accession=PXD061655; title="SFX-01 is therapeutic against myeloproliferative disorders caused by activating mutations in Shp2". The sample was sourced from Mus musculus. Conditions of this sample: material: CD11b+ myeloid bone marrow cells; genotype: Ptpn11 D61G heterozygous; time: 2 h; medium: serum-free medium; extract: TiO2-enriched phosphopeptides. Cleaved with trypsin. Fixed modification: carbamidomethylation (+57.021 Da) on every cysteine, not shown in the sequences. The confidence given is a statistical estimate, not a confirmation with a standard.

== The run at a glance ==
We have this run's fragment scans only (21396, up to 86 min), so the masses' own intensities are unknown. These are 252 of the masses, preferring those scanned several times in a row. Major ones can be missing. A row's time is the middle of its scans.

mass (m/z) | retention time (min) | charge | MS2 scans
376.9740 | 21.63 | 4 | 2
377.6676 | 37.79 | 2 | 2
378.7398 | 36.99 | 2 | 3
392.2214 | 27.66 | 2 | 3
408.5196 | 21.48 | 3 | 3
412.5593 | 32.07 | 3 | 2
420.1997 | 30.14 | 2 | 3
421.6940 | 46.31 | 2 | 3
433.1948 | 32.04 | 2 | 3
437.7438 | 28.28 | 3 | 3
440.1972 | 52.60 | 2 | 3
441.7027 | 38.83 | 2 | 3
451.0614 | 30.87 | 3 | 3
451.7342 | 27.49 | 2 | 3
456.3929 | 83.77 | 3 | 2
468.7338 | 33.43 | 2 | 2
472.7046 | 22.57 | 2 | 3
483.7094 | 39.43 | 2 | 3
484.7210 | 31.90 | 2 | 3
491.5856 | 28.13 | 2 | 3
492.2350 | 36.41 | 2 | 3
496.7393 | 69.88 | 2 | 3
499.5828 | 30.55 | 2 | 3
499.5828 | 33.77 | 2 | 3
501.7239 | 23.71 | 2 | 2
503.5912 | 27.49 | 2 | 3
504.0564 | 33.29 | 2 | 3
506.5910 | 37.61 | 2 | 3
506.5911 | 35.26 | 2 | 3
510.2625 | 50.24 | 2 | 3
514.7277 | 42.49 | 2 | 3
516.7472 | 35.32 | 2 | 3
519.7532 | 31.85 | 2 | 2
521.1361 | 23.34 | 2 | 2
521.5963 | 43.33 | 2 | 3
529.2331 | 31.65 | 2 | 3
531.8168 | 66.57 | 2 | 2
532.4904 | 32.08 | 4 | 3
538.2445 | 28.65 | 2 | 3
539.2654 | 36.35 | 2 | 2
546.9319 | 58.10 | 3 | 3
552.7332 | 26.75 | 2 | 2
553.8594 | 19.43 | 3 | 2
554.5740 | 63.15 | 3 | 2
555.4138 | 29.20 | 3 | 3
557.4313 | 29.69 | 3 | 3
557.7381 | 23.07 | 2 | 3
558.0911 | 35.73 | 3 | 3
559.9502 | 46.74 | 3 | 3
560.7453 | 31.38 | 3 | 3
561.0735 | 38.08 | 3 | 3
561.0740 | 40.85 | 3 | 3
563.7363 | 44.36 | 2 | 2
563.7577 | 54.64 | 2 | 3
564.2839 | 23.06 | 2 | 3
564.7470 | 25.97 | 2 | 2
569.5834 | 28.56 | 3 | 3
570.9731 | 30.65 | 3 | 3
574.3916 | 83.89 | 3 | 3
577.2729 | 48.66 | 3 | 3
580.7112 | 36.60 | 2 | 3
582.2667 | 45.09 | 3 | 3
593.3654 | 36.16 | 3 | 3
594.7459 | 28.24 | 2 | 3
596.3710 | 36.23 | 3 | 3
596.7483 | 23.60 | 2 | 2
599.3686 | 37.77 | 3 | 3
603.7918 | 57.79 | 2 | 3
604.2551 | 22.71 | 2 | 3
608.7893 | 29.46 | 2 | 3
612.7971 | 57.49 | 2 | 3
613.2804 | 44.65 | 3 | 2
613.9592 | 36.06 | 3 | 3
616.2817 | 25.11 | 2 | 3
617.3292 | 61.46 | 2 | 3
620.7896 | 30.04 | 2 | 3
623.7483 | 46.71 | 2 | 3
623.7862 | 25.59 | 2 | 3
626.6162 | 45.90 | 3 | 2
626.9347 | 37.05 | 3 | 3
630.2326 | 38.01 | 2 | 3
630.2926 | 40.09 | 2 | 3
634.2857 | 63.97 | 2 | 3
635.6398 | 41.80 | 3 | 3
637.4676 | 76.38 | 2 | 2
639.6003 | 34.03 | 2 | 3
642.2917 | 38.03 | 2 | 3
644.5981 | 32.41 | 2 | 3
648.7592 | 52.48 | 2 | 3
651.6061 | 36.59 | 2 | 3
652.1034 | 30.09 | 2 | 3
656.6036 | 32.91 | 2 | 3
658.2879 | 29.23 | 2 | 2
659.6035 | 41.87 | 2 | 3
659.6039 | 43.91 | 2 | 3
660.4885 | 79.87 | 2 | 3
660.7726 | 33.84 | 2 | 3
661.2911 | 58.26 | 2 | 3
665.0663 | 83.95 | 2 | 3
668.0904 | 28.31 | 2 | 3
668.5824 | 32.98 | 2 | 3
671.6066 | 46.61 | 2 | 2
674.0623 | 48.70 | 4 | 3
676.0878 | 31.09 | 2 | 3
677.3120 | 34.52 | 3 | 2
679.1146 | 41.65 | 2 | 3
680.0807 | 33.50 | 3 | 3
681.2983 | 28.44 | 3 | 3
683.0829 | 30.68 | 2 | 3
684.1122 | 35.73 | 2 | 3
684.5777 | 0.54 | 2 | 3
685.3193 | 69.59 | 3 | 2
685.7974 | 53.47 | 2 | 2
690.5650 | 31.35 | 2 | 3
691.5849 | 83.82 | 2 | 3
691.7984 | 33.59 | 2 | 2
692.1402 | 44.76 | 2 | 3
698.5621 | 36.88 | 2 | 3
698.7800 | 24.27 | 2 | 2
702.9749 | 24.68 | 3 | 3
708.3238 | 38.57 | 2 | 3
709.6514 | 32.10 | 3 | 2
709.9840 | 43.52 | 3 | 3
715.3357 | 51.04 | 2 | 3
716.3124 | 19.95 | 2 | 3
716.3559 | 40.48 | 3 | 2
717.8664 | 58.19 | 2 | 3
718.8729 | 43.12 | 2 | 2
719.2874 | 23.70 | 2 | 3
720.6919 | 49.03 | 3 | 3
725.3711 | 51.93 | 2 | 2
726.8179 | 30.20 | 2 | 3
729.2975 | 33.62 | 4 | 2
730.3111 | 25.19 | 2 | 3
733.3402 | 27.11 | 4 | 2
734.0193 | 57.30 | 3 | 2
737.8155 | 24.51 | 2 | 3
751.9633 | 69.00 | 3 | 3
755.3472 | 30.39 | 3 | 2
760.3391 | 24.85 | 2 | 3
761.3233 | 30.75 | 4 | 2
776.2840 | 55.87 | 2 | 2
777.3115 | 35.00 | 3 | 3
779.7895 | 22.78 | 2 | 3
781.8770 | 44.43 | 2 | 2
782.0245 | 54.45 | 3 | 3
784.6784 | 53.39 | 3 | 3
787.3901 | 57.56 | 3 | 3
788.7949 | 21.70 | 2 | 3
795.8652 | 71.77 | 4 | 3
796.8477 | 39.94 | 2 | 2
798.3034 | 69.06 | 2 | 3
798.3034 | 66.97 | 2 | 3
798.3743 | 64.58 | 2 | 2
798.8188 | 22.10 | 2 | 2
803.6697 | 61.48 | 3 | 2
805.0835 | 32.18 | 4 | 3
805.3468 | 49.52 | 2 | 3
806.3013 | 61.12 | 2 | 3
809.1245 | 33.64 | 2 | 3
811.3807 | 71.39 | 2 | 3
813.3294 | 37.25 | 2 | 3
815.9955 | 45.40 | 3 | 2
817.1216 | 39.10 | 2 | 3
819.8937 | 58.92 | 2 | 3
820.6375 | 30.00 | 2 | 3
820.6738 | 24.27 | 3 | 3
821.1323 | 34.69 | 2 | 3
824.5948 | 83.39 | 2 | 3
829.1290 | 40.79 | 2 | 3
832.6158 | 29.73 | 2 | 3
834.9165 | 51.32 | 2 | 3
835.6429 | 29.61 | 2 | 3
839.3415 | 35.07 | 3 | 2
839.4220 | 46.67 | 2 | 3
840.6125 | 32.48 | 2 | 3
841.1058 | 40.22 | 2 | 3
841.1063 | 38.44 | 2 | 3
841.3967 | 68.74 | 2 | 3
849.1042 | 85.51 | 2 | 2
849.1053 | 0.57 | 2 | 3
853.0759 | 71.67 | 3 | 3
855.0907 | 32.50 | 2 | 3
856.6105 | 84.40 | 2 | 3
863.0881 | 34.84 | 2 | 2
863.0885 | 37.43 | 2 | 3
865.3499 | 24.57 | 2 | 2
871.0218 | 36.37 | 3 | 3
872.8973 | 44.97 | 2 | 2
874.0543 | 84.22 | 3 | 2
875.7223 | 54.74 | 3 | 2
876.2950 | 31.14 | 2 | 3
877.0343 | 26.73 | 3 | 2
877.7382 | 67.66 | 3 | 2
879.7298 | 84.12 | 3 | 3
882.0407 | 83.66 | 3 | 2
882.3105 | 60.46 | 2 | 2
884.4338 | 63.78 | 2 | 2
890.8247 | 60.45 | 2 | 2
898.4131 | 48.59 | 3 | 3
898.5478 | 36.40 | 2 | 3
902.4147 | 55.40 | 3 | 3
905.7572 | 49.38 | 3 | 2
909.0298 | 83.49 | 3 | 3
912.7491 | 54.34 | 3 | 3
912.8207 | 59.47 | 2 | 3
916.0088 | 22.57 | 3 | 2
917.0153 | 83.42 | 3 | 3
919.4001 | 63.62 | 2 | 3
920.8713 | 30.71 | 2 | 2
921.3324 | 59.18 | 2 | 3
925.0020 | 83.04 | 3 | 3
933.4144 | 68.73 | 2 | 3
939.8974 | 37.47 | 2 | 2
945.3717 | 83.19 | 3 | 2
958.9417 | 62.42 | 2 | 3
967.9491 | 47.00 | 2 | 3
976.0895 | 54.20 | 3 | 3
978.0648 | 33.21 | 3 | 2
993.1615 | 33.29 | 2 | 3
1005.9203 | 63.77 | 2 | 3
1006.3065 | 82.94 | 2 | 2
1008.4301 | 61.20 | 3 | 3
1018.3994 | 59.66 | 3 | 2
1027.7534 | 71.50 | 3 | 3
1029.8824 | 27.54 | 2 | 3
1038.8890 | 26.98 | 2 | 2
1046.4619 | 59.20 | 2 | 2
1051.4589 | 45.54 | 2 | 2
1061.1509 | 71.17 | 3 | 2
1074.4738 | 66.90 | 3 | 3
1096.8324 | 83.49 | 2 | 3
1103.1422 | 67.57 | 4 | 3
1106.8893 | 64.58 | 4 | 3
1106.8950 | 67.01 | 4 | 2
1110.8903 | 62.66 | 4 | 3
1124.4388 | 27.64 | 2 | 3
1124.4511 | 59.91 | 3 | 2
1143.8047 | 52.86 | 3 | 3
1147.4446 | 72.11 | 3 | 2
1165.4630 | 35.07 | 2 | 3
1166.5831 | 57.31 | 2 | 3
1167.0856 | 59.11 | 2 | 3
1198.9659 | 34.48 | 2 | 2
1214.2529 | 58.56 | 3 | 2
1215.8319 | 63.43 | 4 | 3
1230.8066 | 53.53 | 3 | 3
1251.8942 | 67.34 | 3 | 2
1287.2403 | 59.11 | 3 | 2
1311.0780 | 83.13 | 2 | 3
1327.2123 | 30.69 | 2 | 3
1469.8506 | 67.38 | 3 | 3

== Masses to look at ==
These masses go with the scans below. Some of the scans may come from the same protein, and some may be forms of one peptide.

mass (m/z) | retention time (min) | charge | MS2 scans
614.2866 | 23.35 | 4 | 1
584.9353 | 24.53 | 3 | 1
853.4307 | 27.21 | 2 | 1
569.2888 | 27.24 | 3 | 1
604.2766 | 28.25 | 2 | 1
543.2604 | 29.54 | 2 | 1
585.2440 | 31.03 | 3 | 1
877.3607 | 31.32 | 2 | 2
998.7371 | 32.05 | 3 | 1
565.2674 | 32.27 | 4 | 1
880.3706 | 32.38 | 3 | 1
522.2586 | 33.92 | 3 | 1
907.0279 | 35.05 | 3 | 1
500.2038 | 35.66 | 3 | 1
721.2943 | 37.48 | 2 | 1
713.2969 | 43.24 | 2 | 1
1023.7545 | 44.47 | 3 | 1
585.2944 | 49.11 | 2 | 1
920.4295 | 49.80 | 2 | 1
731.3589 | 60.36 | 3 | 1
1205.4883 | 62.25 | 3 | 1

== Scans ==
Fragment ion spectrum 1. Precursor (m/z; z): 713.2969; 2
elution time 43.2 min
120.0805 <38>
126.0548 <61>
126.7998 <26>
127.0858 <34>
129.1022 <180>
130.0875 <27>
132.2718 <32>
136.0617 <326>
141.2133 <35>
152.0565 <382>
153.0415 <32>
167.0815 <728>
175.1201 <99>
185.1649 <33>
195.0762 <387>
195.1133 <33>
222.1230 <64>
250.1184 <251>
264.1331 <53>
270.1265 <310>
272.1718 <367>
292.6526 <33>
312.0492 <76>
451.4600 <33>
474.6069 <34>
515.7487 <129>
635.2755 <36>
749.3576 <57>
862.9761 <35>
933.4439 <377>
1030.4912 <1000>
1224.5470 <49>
Best hit: MS[+79.9663]PPPSSFNEPR
Est. probability: 0.90
Protein: Ribonucleoprotein PTB-binding 1 (Raver1, Q9CW46)
Fragment ions: y9 1030.49, y8 933.44, y2 272.17, y9^2 515.75, y1 175.12, y6 749.36, imm(F) 120.08

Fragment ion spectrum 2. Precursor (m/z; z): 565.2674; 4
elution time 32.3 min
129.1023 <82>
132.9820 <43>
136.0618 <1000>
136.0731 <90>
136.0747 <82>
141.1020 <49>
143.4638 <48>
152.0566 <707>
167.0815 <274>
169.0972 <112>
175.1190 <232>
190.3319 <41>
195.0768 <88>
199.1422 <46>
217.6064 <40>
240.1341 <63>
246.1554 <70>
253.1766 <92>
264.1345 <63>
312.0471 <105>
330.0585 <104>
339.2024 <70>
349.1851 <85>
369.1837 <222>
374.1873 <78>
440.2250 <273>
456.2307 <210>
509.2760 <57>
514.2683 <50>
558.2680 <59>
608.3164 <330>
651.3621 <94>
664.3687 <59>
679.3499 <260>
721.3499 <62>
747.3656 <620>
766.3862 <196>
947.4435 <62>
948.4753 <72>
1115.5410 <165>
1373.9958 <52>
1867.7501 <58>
Best hit: RPDAPAASLS[+79.9663]PPAAEPGHSGHR
Est. probability: 0.98
Protein: Smad nuclear-interacting protein 1 (Snip1, Q8BIZ6)
Fragment ions: y7 747.37, b6 608.32, b4 440.23, b7 679.35, y1 175.12, b3 369.18, y4 456.23, b8 766.39, y11 1115.54, internal AP 169.10, a7 651.36, y7^2 374.19, b10-H3PO4 948.48, internal APA 240.13, y9 947.44, y11^2 558.27, internal AP-CO 141.10

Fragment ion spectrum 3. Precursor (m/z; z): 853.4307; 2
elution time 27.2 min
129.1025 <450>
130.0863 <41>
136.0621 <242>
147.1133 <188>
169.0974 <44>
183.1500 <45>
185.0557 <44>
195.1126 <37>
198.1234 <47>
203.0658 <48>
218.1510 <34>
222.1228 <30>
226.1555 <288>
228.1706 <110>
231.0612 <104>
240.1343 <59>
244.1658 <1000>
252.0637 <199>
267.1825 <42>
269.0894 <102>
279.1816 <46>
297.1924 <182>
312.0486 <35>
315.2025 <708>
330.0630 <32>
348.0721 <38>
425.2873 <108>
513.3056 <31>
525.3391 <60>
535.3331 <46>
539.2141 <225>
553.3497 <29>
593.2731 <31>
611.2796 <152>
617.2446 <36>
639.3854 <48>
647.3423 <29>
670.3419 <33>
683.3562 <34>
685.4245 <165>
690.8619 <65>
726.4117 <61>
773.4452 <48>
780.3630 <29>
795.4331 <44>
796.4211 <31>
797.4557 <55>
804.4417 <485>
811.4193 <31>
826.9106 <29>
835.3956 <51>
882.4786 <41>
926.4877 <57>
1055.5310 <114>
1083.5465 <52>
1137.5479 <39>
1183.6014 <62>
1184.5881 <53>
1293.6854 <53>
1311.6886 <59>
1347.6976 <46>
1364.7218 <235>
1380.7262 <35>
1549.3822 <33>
Best hit: KVS[+79.9663]KQEEASGGPLAPK
Est. probability: 0.99
Protein: Vasodilator-stimulated phosphoprotein (Vasp, P70460)
Fragment ions: y2 244.17, y3 315.20, precursor-H3PO4^2 804.44, y1-H2O 129.10, y2-H2O 226.16, b14-H3PO4 1364.72, y1 147.11, b3-H3PO4 297.19, y11 1055.53, b2 228.17, b4-H3PO4 425.29, y14-H3PO4^2 690.86, y12 1183.60, y8 726.41, y5 525.34, y13 1311.69, y10 926.49, y9 797.46, b13-H3PO4 1293.69, b11-H3PO4 1083.55, y7 639.39, internal AP 169.10, y1-NH3 130.09, b8-H3PO4 882.48, y14-H3PO4 1380.73, b7-H3PO4 811.42, b6 780.36, b13-H3PO4^2 647.34, b5-H3PO4 553.35

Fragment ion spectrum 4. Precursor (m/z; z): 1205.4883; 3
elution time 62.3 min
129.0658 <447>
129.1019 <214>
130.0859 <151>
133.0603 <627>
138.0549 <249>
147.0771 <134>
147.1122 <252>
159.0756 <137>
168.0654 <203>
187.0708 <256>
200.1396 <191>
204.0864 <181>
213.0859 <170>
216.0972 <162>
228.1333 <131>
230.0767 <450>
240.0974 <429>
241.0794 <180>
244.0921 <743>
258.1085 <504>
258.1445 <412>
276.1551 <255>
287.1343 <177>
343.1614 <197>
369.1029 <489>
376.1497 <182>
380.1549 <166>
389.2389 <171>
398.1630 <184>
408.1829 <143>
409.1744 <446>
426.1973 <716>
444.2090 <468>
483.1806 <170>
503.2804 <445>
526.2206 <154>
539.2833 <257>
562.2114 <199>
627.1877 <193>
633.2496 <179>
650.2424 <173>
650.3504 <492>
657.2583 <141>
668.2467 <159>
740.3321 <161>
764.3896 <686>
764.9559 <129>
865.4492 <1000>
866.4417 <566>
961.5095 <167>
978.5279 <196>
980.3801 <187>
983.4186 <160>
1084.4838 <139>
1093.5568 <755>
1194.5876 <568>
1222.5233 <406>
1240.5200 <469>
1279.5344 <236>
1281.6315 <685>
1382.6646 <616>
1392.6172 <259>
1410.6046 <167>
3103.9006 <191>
Best hit: EQTGQMADHLEGLS[+79.9663]S[+79.9663]DDEETSTDITNFNLEK
Est. probability: 0.95
Protein: PAX3- and PAX7-binding protein 1 (Paxbp1, P58501)
Fragment ions: y7 865.45, y9 1093.56, y6 764.39, y11 1281.63, y12 1382.66, y10 1194.59, b2 258.11, y5 650.35, b11 1240.52, internal DITN 444.21, y4 503.28, b2-H2O 240.10, y2-H2O 258.14, b11-H2O 1222.52, b13-H2O 1392.62, internal AD 187.07, y2 276.16, y1 147.11, b12-H2O 1279.53, y1-H2O 129.10, y8 978.53, internal NL-CO 200.14, b9-H2O 980.38, b4-H2O 398.16, b2-NH3 241.08, internal QTG 287.13, y3 389.24, y8-NH3 961.51, b13 1410.60, internal TN 216.10, b14-H3PO4^2 740.33, b5-H2O 526.22, y1-NH3 130.09, b6-H2O 657.26, internal TG 159.08, internal NL 228.13

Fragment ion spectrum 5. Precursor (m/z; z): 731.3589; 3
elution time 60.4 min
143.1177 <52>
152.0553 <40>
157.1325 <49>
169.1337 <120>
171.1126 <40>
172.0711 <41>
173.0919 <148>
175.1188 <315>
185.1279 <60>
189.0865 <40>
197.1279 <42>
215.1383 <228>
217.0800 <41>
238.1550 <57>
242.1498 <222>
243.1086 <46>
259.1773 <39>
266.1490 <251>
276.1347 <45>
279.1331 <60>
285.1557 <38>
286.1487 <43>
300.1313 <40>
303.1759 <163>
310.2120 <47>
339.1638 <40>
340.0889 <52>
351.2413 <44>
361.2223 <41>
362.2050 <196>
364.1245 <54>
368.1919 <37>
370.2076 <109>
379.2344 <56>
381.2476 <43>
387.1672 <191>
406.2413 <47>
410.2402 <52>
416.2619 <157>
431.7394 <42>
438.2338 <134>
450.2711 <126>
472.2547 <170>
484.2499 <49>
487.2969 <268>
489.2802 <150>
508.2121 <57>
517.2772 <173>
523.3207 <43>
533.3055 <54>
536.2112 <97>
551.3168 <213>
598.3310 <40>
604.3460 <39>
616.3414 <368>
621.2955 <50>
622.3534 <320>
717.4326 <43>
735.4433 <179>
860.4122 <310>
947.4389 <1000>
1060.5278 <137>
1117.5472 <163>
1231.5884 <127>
Best hit: TAS[+79.9663]PVIALQNGLSEDEALQR
Est. probability: 0.98
Protein: AN1-type zinc finger protein 2B (Zfand2b, Q91X58)
Fragment ions: y8 947.44, y5 616.34, b7-H3PO4 622.35, y1 175.12, y7 860.41, y4 487.30, internal LQ 242.15, b6-H3PO4 551.32, b8-H3PO4 735.44, y10 1117.55, y2 303.18, y3 416.26, b2 173.09, y9 1060.53, b5-H3PO4 438.23, y11 1231.59, internal PV-CO 169.13, b5 536.21, internal IA 185.13, internal S[+79.9663]PV 364.12, internal GL-CO 143.12, b3 340.09, internal IA-CO 157.13, internal PVI 310.21, internal QN 243.11, y2-NH3 286.15, internal PVIA 381.25, internal PV 197.13, internal NG 172.07, internal SE 217.08, internal GL 171.11, internal QNG 300.13, y5-H2O 598.33, b4-H3PO4 339.16, internal SE-CO 189.09, internal NGL 285.16

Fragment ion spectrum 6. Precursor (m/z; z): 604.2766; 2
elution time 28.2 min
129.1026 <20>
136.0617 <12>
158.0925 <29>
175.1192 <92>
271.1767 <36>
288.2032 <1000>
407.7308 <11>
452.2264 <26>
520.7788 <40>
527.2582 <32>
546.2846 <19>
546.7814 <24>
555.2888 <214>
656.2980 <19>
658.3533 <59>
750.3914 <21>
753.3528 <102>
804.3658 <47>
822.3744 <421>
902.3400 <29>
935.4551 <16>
Best hit: not identified

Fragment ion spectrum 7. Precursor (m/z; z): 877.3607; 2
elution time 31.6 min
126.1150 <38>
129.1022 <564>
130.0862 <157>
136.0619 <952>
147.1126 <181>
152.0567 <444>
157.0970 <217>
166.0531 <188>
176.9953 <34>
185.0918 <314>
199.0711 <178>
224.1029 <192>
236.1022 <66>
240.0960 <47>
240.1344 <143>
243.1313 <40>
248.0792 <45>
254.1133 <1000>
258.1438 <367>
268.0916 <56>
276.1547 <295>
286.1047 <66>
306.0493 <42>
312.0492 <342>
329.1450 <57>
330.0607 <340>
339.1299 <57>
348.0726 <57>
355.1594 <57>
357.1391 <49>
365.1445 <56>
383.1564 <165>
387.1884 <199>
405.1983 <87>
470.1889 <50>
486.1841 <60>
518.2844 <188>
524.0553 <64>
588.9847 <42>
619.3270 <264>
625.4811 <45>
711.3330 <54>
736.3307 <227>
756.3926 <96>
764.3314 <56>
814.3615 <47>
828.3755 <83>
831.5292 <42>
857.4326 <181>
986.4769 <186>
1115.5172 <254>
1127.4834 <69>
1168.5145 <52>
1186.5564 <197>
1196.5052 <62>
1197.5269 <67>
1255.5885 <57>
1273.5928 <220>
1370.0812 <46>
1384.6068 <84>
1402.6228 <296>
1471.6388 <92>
Best hit: SPS[+79.9663]ESAEETHTLEEK
Est. probability: 0.98
Protein: Ran-binding protein 3 (Ranbp3, Q9CT10)
Fragment ions: b3-H3PO4 254.11, y1-H2O 129.10, y2-H2O 258.14, b2 185.09, y12 1402.62, y2 276.15, y5 619.33, y9 1115.52, y13-H3PO4^2 736.33, y11 1273.59, a2 157.10, y3-H2O 387.19, y10 1186.56, y4 518.28, y8 986.48, y7 857.43, y1 147.11, b4-H3PO4 383.16, y1-NH3 130.09, y6 756.39, y13-H3PO4 1471.64, y3 405.20, y12-H2O 1384.61, precursor-H3PO4^2 828.38, y11-H2O 1255.59, b5-H3PO4 470.19, internal LE 243.13

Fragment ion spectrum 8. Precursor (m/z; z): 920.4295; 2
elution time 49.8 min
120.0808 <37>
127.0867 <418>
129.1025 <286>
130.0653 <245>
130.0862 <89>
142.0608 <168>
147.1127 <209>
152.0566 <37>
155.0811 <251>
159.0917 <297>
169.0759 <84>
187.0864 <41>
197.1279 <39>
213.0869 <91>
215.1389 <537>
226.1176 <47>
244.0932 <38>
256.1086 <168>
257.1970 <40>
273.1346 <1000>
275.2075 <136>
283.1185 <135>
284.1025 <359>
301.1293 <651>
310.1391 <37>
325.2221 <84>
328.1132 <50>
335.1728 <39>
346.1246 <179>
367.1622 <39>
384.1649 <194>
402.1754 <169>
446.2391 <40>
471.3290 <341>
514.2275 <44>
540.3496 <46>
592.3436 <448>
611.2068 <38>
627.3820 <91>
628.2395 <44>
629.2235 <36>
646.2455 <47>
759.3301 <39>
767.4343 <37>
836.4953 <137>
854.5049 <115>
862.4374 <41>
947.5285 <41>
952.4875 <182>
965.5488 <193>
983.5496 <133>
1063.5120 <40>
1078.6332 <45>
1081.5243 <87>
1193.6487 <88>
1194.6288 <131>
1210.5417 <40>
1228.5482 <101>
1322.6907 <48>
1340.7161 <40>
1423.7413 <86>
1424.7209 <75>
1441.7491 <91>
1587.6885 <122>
Best hit: NWTEDIEGGISS[+79.9663]PVKK
Est. probability: 0.90
Alternatives: NWTEDIEGGIS[+79.9663]SPVKK (prob. 0.05)
Protein: Nuclear factor 1 C-type (Nfic, P70255)
Fragment ions, taking the likeliest candidate: a2 273.13, b2 301.13, b2-NH3 284.10, y4 471.33, imm(W) 159.09, y1-H2O 129.10, y1 147.11, b3-H2O 384.16, y9 952.49, internal TED 346.12, b3 402.18, y2 275.21, b2-H2O 283.12, y10-H3PO4 983.55, y9-H3PO4 854.50, y14-H3PO4 1441.75, y6-H3PO4 627.38, y1-NH3 130.09, y10 1081.52, internal PVK 325.22, internal TED-H2O 328.11, b5 646.25, y5-H3PO4 540.35, b5-H2O 628.24, y2-H2O 257.20, y13-H3PO4 1340.72, y10-H2O 1063.51, internal PV 197.13, b6 759.33, internal EGG 244.09, b5-NH3 629.22

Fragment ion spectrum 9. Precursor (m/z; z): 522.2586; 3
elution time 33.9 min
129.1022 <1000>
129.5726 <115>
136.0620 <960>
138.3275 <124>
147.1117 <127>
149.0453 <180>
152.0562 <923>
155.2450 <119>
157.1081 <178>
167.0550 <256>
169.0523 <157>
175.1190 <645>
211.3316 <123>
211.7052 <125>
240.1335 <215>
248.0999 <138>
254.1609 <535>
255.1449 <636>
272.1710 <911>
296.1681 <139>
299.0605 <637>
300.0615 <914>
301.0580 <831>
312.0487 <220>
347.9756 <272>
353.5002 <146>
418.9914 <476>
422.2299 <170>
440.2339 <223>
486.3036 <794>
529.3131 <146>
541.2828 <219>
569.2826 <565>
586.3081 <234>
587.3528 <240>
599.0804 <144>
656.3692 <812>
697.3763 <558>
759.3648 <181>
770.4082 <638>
Best hit: RPWEKNS[+79.9663]TTLPR
Est. probability: 0.95
Protein: Vasodilator-stimulated phosphoprotein (Vasp, P70460)
Fragment ions: y2 272.17, y6-H3PO4 656.37, y4 486.30, y1 175.12, y7-H3PO4 770.41, y2-NH3 255.14, b4 569.28, b5 697.38, b2 254.16, y5 587.35, y1-H2O 157.11, b3-H2O 422.23

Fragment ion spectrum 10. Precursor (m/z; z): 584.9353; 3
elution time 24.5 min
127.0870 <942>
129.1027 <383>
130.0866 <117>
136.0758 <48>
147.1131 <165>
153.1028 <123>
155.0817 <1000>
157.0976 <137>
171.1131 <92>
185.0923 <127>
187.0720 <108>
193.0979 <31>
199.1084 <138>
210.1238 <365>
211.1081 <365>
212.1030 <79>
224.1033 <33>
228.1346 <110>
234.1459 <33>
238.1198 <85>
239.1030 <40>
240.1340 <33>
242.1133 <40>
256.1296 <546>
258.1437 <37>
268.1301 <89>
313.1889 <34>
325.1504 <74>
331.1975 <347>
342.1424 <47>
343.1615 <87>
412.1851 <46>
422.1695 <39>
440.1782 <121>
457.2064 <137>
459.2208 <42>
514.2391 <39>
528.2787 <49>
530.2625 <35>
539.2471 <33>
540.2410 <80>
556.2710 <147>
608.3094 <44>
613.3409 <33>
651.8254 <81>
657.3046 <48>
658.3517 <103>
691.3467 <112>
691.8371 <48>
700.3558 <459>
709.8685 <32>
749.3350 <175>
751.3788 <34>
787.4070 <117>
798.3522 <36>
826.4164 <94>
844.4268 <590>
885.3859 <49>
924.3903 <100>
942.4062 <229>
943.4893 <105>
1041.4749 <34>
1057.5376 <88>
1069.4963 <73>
Best hit: GPTPSGTNVGSSGRS[+79.9663]PSK
Est. probability: 0.95
Protein: Protein transport protein Sec61 subunit beta (Sec61b, Q9CQS8)
Fragment ions: b2 155.08, a2 127.09, y9-H3PO4 844.43, b3 256.13, y15-H3PO4^2 700.36, y1-H2O 129.10, y3 331.20, y9 942.41, y15^2 749.34, y1 147.11, internal PSGTNV 556.27, internal PT 199.11, y3-H2O^2 157.10, internal PSGTN 457.21, internal PS 185.09, y1-NH3 130.09, y8-H3PO4 787.41, a3 228.13, y10-H3PO4 943.49, y9-H2O 924.39, internal PT-CO 171.11, y11-H3PO4 1057.54, internal TPSG 343.16, b3-H2O 238.12, y14-H3PO4^2 651.83, y8 885.39, y13-H3PO4^2 608.31, internal PSG 242.11, y7 798.35, y10 1041.47, y3-H2O 313.19, internal PSG-H2O 224.10, y6-H3PO4 613.34, y2 234.15

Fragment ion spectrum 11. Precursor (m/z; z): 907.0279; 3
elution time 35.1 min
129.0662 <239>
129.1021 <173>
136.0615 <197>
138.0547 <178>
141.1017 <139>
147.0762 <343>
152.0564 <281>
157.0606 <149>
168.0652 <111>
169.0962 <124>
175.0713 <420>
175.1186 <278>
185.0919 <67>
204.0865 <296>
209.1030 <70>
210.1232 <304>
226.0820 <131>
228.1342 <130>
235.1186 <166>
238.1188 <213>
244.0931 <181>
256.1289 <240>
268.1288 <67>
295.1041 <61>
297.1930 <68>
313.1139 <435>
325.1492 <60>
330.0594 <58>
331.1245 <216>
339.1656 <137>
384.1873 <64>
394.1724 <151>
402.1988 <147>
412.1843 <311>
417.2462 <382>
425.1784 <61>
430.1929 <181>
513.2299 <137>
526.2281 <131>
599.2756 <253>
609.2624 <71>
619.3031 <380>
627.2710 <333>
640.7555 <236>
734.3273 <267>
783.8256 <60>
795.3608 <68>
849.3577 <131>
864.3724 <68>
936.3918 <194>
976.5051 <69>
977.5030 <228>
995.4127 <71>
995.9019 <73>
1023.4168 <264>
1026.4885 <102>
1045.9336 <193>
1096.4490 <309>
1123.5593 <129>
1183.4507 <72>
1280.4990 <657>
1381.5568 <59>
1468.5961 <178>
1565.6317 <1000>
Best hit: SSS[+79.9663]SVTTSEAHPSTPCSSDDSDLER
Est. probability: 0.45
Alternatives: SSSS[+79.9663]VTTSEAHPSTPCSSDDSDLER (prob. 0.35); SS[+79.9663]SSVTTSEAHPSTPCSSDDSDLER (prob. 0.10); S[+79.9663]SSSVTTSEAHPSTPCSSDDSDLER (prob. 0.05)
Protein: Vasodilator-stimulated phosphoprotein (Vasp, P70460)
Fragment ions, taking the likeliest candidate: y14 1565.63, y11 1280.50, b2 175.07, y3 417.25, y5 619.30, a2 147.08, y20^2 1096.45, y1 175.12, y6 734.33, y9 1023.42, y11^2 640.76, b4-H3PO4 331.12, y8 936.39, y19^2 1045.93, b3-H3PO4 244.09, b5-H3PO4 430.19, y13 1468.60, internal HP 235.12, b2-H2O 157.06, y7 849.36, y10 1183.45, y18^2 995.41, internal AH 209.10, internal PS 185.09, y7^2 425.18, y12 1381.56

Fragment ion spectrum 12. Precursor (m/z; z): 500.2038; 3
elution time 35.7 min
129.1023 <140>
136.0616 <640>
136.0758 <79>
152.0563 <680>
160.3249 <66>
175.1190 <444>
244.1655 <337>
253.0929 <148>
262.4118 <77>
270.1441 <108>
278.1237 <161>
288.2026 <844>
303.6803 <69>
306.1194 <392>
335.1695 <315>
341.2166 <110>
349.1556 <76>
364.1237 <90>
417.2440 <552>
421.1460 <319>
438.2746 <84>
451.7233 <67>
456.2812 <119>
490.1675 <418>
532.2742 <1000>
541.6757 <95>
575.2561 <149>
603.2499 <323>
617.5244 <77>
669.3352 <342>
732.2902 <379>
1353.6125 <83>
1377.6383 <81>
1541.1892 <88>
Best hit: [-17.0265]-QGHDS[+79.9663]LEHDELR
Est. probability: 0.99
Protein: Transcription initiation factor TFIID subunit 7 (Taf7, Q9R1C0)
Fragment ions: y4 532.27, y2 288.20, y3 417.24, y1 175.12, b5-H3PO4 490.17, b3 306.12, b7-H3PO4 732.29, y5 669.34, b6-H3PO4 603.25, b4 421.15, y5^2 335.17, a3 278.12, internal HD 253.09, b9^2 541.68

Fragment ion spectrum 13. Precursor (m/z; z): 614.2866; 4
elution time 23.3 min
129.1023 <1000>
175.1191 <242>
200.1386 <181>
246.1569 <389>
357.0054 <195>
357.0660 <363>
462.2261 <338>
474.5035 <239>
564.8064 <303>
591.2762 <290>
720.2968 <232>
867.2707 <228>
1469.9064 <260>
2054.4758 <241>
Best hit: KATQVGEKPPKDESAS[+79.9663]EESEAR at M+1
Est. probability: 0.25
Alternatives: KATQVGEKPPKDES[+79.9663]ASEESEAR at M+1 (prob. 0.20); KAT[+79.9663]QVGEKPPKDESASEESEAR at M+1 (prob. 0.10)
Protein: Vasodilator-stimulated phosphoprotein (Vasp, P70460), if the peptide is right
Fragment ions, taking the likeliest candidate: y2 246.16, y4 462.23, y5 591.28, y1 175.12, b2 200.14

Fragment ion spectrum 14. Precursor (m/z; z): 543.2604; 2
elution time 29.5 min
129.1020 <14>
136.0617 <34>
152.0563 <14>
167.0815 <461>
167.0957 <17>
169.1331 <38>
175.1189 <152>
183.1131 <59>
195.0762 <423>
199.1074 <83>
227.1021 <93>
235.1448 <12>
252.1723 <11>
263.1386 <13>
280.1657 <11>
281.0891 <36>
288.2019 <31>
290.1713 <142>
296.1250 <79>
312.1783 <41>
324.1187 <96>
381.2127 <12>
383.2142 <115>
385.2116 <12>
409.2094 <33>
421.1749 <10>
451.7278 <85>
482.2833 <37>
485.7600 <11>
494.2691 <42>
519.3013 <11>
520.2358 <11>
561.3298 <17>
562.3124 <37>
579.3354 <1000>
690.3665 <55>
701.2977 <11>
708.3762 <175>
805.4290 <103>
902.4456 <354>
Best hit: LS[+79.9663]PEPVAHR
Est. probability: 0.99
Protein: Smad nuclear-interacting protein 1 (Snip1, Q8BIZ6)
Fragment ions: y5 579.34, y6 708.38, y1 175.12, y5^2 290.17, y3 383.21, y7 805.43, internal PE 227.10, internal PE-CO 199.11, b2-H3PO4 183.11, y6-H2O 690.37, precursor-H3PO4^2 494.27, y2 312.18, y5-NH3 562.31, y4 482.28, b2 281.09, b4-H3PO4 409.21, b3-H3PO4 280.17

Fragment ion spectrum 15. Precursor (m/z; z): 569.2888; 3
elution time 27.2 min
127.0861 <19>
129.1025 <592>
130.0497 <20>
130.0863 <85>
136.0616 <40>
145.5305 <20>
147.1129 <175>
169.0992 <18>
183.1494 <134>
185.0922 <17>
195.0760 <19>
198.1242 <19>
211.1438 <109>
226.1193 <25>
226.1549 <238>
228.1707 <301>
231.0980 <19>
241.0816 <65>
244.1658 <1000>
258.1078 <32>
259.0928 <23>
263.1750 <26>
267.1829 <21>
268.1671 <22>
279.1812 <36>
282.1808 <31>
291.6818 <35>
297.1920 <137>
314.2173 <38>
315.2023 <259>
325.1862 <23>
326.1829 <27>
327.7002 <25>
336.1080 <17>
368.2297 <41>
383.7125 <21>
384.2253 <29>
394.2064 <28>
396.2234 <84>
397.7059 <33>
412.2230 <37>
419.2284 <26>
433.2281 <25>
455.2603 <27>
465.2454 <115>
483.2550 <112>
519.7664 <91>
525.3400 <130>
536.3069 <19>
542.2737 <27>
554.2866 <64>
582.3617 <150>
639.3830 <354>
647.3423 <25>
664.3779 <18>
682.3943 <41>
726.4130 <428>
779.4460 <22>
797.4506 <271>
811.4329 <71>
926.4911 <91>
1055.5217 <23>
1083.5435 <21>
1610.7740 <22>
The same neutral mass as scan 3, in a different charge state and at about the same time. Shared peaks include that scan's y1, y2, y3, y5, y7, y8, y9 and y10.
Best hit: KVS[+79.9663]KQEEASGGPLAPK
Est. probability: 0.99
Protein: Vasodilator-stimulated phosphoprotein (Vasp, P70460)
Fragment ions: y2 244.17, y1-H2O 129.10, y8 726.41, y7 639.38, b2 228.17, y9 797.45, y3 315.20, y2-H2O 226.15, y1 147.11, y6 582.36, b3-H3PO4 297.19, y5 525.34, b2-NH3 211.14, y10 926.49, y1-NH3 130.09, b7-H3PO4 811.43, internal EE-H2O 241.08, b6-H3PO4 682.39, y6^2 291.68, internal QE 258.11, internal PLA 282.18, b11-H3PO4^2 542.27, y5^2 263.18, b13-H3PO4^2 647.34, internal GGPL 325.19, internal EE 259.09, internal GPL 268.17, y9-H2O 779.45, b11-H3PO4 1083.54, internal EE-CO 231.10

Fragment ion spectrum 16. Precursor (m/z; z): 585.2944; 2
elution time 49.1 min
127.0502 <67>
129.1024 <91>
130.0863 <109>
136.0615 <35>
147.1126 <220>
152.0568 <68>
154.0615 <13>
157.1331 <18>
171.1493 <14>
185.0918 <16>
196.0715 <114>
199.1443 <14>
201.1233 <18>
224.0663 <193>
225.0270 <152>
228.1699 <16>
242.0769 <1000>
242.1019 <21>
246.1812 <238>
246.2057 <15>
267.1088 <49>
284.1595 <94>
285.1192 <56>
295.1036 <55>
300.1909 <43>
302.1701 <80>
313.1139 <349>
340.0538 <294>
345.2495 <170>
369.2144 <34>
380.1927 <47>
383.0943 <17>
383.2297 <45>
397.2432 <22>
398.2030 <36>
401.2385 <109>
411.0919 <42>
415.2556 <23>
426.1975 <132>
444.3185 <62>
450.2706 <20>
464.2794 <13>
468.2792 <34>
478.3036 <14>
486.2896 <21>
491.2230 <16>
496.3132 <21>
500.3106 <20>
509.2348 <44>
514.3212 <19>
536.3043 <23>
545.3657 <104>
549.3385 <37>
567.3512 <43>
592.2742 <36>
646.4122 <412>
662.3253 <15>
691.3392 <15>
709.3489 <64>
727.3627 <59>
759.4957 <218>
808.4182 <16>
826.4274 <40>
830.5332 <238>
Best hit: S[+79.9663]GDALTTVVVK
Est. probability: 0.99
Protein: Smad nuclear-interacting protein 1 (Snip1, Q8BIZ6)
Fragment ions: b3-H3PO4 242.08, y6 646.41, b4-H3PO4 313.11, b3 340.05, y8 830.53, y2 246.18, y1 147.11, y7 759.50, y3 345.25, b2 225.03, b5-H3PO4 426.20, y1-NH3 130.09, internal TTVV 401.24, y5 545.37, internal TTV-H2O 284.16, y1-H2O 129.10, internal TTV 302.17, b2-H3PO4 127.05, y4 444.32, b8-H3PO4 727.36, internal TVV 300.19, b4 411.09, b9-H3PO4 826.43, internal LTTV 415.26, precursor-H3PO4^2 536.30, internal TV 201.12, a4 383.09, y2-H2O 228.17, internal VV 199.14, internal VV-CO 171.15, y9-H2O^2 464.28

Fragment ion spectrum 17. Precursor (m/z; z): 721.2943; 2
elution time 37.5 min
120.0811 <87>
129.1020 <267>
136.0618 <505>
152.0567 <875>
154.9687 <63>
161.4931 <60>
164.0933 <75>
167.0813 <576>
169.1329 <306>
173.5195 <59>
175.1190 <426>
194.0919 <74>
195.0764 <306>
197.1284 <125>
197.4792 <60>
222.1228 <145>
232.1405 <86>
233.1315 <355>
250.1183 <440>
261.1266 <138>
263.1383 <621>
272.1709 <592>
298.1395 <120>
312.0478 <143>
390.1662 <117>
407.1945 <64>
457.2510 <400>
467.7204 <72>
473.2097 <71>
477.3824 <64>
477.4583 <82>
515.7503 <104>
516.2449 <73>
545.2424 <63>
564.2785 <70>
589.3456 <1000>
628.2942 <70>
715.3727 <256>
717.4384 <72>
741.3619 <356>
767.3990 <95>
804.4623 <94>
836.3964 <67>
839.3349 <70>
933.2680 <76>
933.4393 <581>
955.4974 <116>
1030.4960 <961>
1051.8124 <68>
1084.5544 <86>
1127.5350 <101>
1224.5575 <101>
Against scan 1, the neutral mass is about 15.99 Da heavier. Shared peaks include that scan's y1, y2, y8, y9 and y9^2.
Best hit: M[+15.9949]S[+79.9663]PPPSSFNEPR
Est. probability: 0.99
Protein: Ribonucleoprotein PTB-binding 1 (Raver1, Q9CW46)
Fragment ions: y9 1030.50, y2 272.17, y8 933.44, y1 175.12, y9^2 515.75, y10 1127.54, imm(F) 120.08, internal PPSSF 516.24, y10^2 564.28, y7 836.40

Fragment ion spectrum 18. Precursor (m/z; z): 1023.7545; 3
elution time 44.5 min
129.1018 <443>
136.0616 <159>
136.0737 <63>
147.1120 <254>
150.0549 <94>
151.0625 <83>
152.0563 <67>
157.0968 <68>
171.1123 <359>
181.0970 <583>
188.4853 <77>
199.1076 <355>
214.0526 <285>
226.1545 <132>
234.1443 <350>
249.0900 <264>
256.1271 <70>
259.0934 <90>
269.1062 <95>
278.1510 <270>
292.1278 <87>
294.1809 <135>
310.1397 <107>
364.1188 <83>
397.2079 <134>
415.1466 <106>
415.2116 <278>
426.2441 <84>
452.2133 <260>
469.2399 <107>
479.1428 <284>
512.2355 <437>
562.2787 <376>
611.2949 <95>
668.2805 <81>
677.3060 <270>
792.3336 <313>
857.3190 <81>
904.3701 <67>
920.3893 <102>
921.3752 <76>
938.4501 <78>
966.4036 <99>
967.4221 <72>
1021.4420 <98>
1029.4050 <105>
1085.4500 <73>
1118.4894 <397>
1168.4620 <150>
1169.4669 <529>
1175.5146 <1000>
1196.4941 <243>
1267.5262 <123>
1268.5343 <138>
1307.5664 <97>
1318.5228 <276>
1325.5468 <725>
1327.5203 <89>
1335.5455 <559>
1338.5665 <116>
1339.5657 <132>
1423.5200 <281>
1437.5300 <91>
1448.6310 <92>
Best hit: KPENPS[+79.9663]ESDTEEPTICGPTQDDFHMK
Est. probability: 0.60
Alternatives: KPENPSES[+79.9663]DTEEPTICGPTQDDFHMK (prob. 0.35); KPENPSESDT[+79.9663]EEPTICGPTQDDFHMK (prob. 0.05)
Protein: Protein SAAL1 (Saal1, Q9D2C2)
Fragment ions, taking the likeliest candidate: y10 1175.51, b12-H3PO4 1325.55, internal PT-H2O 181.10, y11 1335.55, y1-H2O 129.10, y9 1118.49, y4 562.28, internal PT-CO 171.11, internal PT 199.11, y6 792.33, b12 1423.52, y3 415.21, y11-NH3 1318.52, y2 278.15, y5 677.31, b4-NH3 452.21, y1 147.11, b11-H3PO4 1196.49, b2 226.15, b4 469.24, y7 920.39, b9-H3PO4 966.40, y8 1021.44, internal HM 269.11, y12 1448.63, internal EE 259.09, y11^2 668.28, internal GPT 256.13

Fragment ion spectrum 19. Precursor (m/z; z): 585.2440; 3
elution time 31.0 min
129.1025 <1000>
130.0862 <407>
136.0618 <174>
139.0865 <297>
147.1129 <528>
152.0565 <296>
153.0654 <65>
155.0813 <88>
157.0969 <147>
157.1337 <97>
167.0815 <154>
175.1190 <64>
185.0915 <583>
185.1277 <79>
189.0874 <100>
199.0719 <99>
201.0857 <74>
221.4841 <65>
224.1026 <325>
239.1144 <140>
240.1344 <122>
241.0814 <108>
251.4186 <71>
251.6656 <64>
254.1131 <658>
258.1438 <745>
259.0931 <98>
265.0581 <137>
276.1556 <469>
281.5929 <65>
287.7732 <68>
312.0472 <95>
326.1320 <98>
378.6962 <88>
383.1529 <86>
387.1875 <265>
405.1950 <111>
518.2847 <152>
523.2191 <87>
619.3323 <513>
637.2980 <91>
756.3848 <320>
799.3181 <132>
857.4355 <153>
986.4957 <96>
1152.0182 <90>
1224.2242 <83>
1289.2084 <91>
Same neutral mass as scan 7, at another charge. A modification may sit on another residue here, which would move the fragments between the two sites. The peaks in common include that scan's y1, y2, y3, y4, y5, y6, y7 and y8.
Best hit: S[+79.9663]PSESAEETHTLEEK
Est. probability: 0.95
Protein: Ran-binding protein 3 (Ranbp3, Q9CT10)
Fragment ions: y1-H2O 129.10, y2-H2O 258.14, b3-H3PO4 254.11, internal PS 185.09, y1 147.11, y5 619.33, y2 276.16, y1-NH3 130.09, y6 756.38, y3-H2O 387.19, b2-H3PO4 167.08, y7 857.44, y4 518.28, internal PS-CO 157.10, internal TH 239.11, b2 265.06, b8-H3PO4 799.32, y3 405.20, internal EE-H2O 241.08, internal EE 259.09, y8 986.50, y11^2 637.30, y6^2 378.70, b4-H3PO4 383.15, internal AE 201.09

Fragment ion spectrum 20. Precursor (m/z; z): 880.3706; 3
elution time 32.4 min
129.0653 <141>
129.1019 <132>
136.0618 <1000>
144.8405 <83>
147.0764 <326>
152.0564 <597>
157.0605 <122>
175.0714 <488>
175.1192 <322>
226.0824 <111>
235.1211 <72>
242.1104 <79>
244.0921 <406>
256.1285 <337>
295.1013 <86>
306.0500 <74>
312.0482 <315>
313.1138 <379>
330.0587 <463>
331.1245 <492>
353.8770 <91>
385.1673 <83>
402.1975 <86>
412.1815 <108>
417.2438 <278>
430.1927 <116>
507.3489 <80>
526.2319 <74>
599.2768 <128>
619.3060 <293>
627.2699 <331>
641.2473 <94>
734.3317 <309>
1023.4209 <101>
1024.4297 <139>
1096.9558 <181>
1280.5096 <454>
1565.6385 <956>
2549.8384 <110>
Best hit: SSSSVTTSEAHPSTPCSSDDSDLER
Est. probability: 0.90
Protein: Vasodilator-stimulated phosphoprotein (Vasp, P70460)
Fragment ions: y14 1565.64, b4-H2O 331.12, b2 175.07, y11 1280.51, b3-H2O 244.09, a2 147.08, y1 175.12, y6 734.33, y5 619.31, y3 417.24, b2-H2O 157.06, b5-H2O 430.19, y9 1023.42, internal HP 235.12

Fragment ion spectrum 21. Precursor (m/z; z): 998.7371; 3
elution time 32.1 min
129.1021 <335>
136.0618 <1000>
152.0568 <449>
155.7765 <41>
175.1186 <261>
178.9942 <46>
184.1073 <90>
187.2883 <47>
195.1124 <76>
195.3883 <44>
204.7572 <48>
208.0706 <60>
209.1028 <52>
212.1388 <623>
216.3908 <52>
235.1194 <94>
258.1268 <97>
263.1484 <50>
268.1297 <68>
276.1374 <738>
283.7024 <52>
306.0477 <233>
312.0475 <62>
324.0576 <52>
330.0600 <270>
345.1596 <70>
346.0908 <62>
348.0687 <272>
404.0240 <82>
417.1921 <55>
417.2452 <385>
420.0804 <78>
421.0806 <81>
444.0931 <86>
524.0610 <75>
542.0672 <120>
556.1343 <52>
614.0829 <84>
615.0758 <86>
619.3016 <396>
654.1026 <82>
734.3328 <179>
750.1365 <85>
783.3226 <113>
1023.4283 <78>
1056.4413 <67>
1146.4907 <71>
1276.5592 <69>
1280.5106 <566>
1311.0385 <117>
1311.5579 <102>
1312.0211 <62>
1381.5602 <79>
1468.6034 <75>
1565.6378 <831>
Best hit: M[+15.9949]KS[+79.9663]SSSVTTSEAHPSTPCSSDDSDLER
Est. probability: 0.20
Alternatives: M[+15.9949]KSSSS[+79.9663]VTTSEAHPSTPCSSDDSDLER (prob. 0.20); M[+15.9949]KSS[+79.9663]SSVTTSEAHPSTPCSSDDSDLER (prob. 0.15); M[+15.9949]KSSS[+79.9663]SVTTSEAHPSTPCSSDDSDLER (prob. 0.15)
Protein: Vasodilator-stimulated phosphoprotein (Vasp, P70460), if the peptide is right
Fragment ions, taking the likeliest candidate: y14 1565.64, b2 276.14, b2-CH4SO 212.14, y11 1280.51, y5 619.30, y3 417.25, y1 175.12, y6 734.33, y25-H3PO4^2 1311.04, y14^2 783.32, b2-H2O 258.13, internal HP 235.12, y12 1381.56, y9 1023.43, y13 1468.60, b3-H3PO4 345.16, y24^2 1276.56, internal AH 209.10

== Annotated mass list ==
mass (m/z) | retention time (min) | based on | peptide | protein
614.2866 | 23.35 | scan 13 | KATQVGEKPPKDESAS[+79.9663]EESEAR at M+1 (only a guess) | Vasp, if the peptide is right
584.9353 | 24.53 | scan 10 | GPTPSGTNVGSSGRS[+79.9663]PSK | Sec61b
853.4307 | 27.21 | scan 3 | KVS[+79.9663]KQEEASGGPLAPK | Vasp
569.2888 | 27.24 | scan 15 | KVS[+79.9663]KQEEASGGPLAPK | Vasp
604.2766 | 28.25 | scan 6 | not assigned | -
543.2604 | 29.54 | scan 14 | LS[+79.9663]PEPVAHR | Snip1
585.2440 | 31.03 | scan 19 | S[+79.9663]PSESAEETHTLEEK | Ranbp3
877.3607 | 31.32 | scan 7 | SPS[+79.9663]ESAEETHTLEEK | Ranbp3
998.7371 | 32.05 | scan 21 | M[+15.9949]KS[+79.9663]SSSVTTSEAHPSTPCSSDDSDLER (only a guess) | Vasp, if the peptide is right
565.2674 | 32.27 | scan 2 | RPDAPAASLS[+79.9663]PPAAEPGHSGHR | Snip1
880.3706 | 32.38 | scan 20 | SSSSVTTSEAHPSTPCSSDDSDLER | Vasp
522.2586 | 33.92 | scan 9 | RPWEKNS[+79.9663]TTLPR | Vasp
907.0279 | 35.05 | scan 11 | SSS[+79.9663]SVTTSEAHPSTPCSSDDSDLER (site uncertain) | Vasp
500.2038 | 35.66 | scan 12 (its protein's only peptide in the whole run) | [-17.0265]-QGHDS[+79.9663]LEHDELR | Taf7 (rests on one peptide)
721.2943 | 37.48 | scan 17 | M[+15.9949]S[+79.9663]PPPSSFNEPR | Raver1
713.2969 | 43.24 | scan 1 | MS[+79.9663]PPPSSFNEPR | Raver1
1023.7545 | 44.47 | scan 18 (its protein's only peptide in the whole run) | KPENPS[+79.9663]ESDTEEPTICGPTQDDFHMK (site uncertain) | Saal1 (rests on one peptide)
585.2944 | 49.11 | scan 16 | S[+79.9663]GDALTTVVVK | Snip1
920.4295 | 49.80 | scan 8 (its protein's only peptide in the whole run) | NWTEDIEGGISS[+79.9663]PVKK (site uncertain) | Nfic (rests on one peptide)
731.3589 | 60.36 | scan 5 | TAS[+79.9663]PVIALQNGLSEDEALQR | Zfand2b
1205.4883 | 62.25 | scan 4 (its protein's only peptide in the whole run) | EQTGQMADHLEGLS[+79.9663]S[+79.9663]DDEETSTDITNFNLEK | Paxbp1 (rests on one peptide)

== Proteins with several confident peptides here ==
- Scans 2, 14 and 16: 3 peptides of Smad nuclear-interacting protein 1 (Snip1, Q8BIZ6). These scans cover residues 18-28 and 32-62 of its 383 residues.
- Scans 3, 9, 11, 15 and 20: 3 peptides of Vasodilator-stimulated phosphoprotein (Vasp, P70460). These scans cover residues 233-248, 303-314 and 317-341 of its 375 residues. Scans 13 and 21 may belong here too.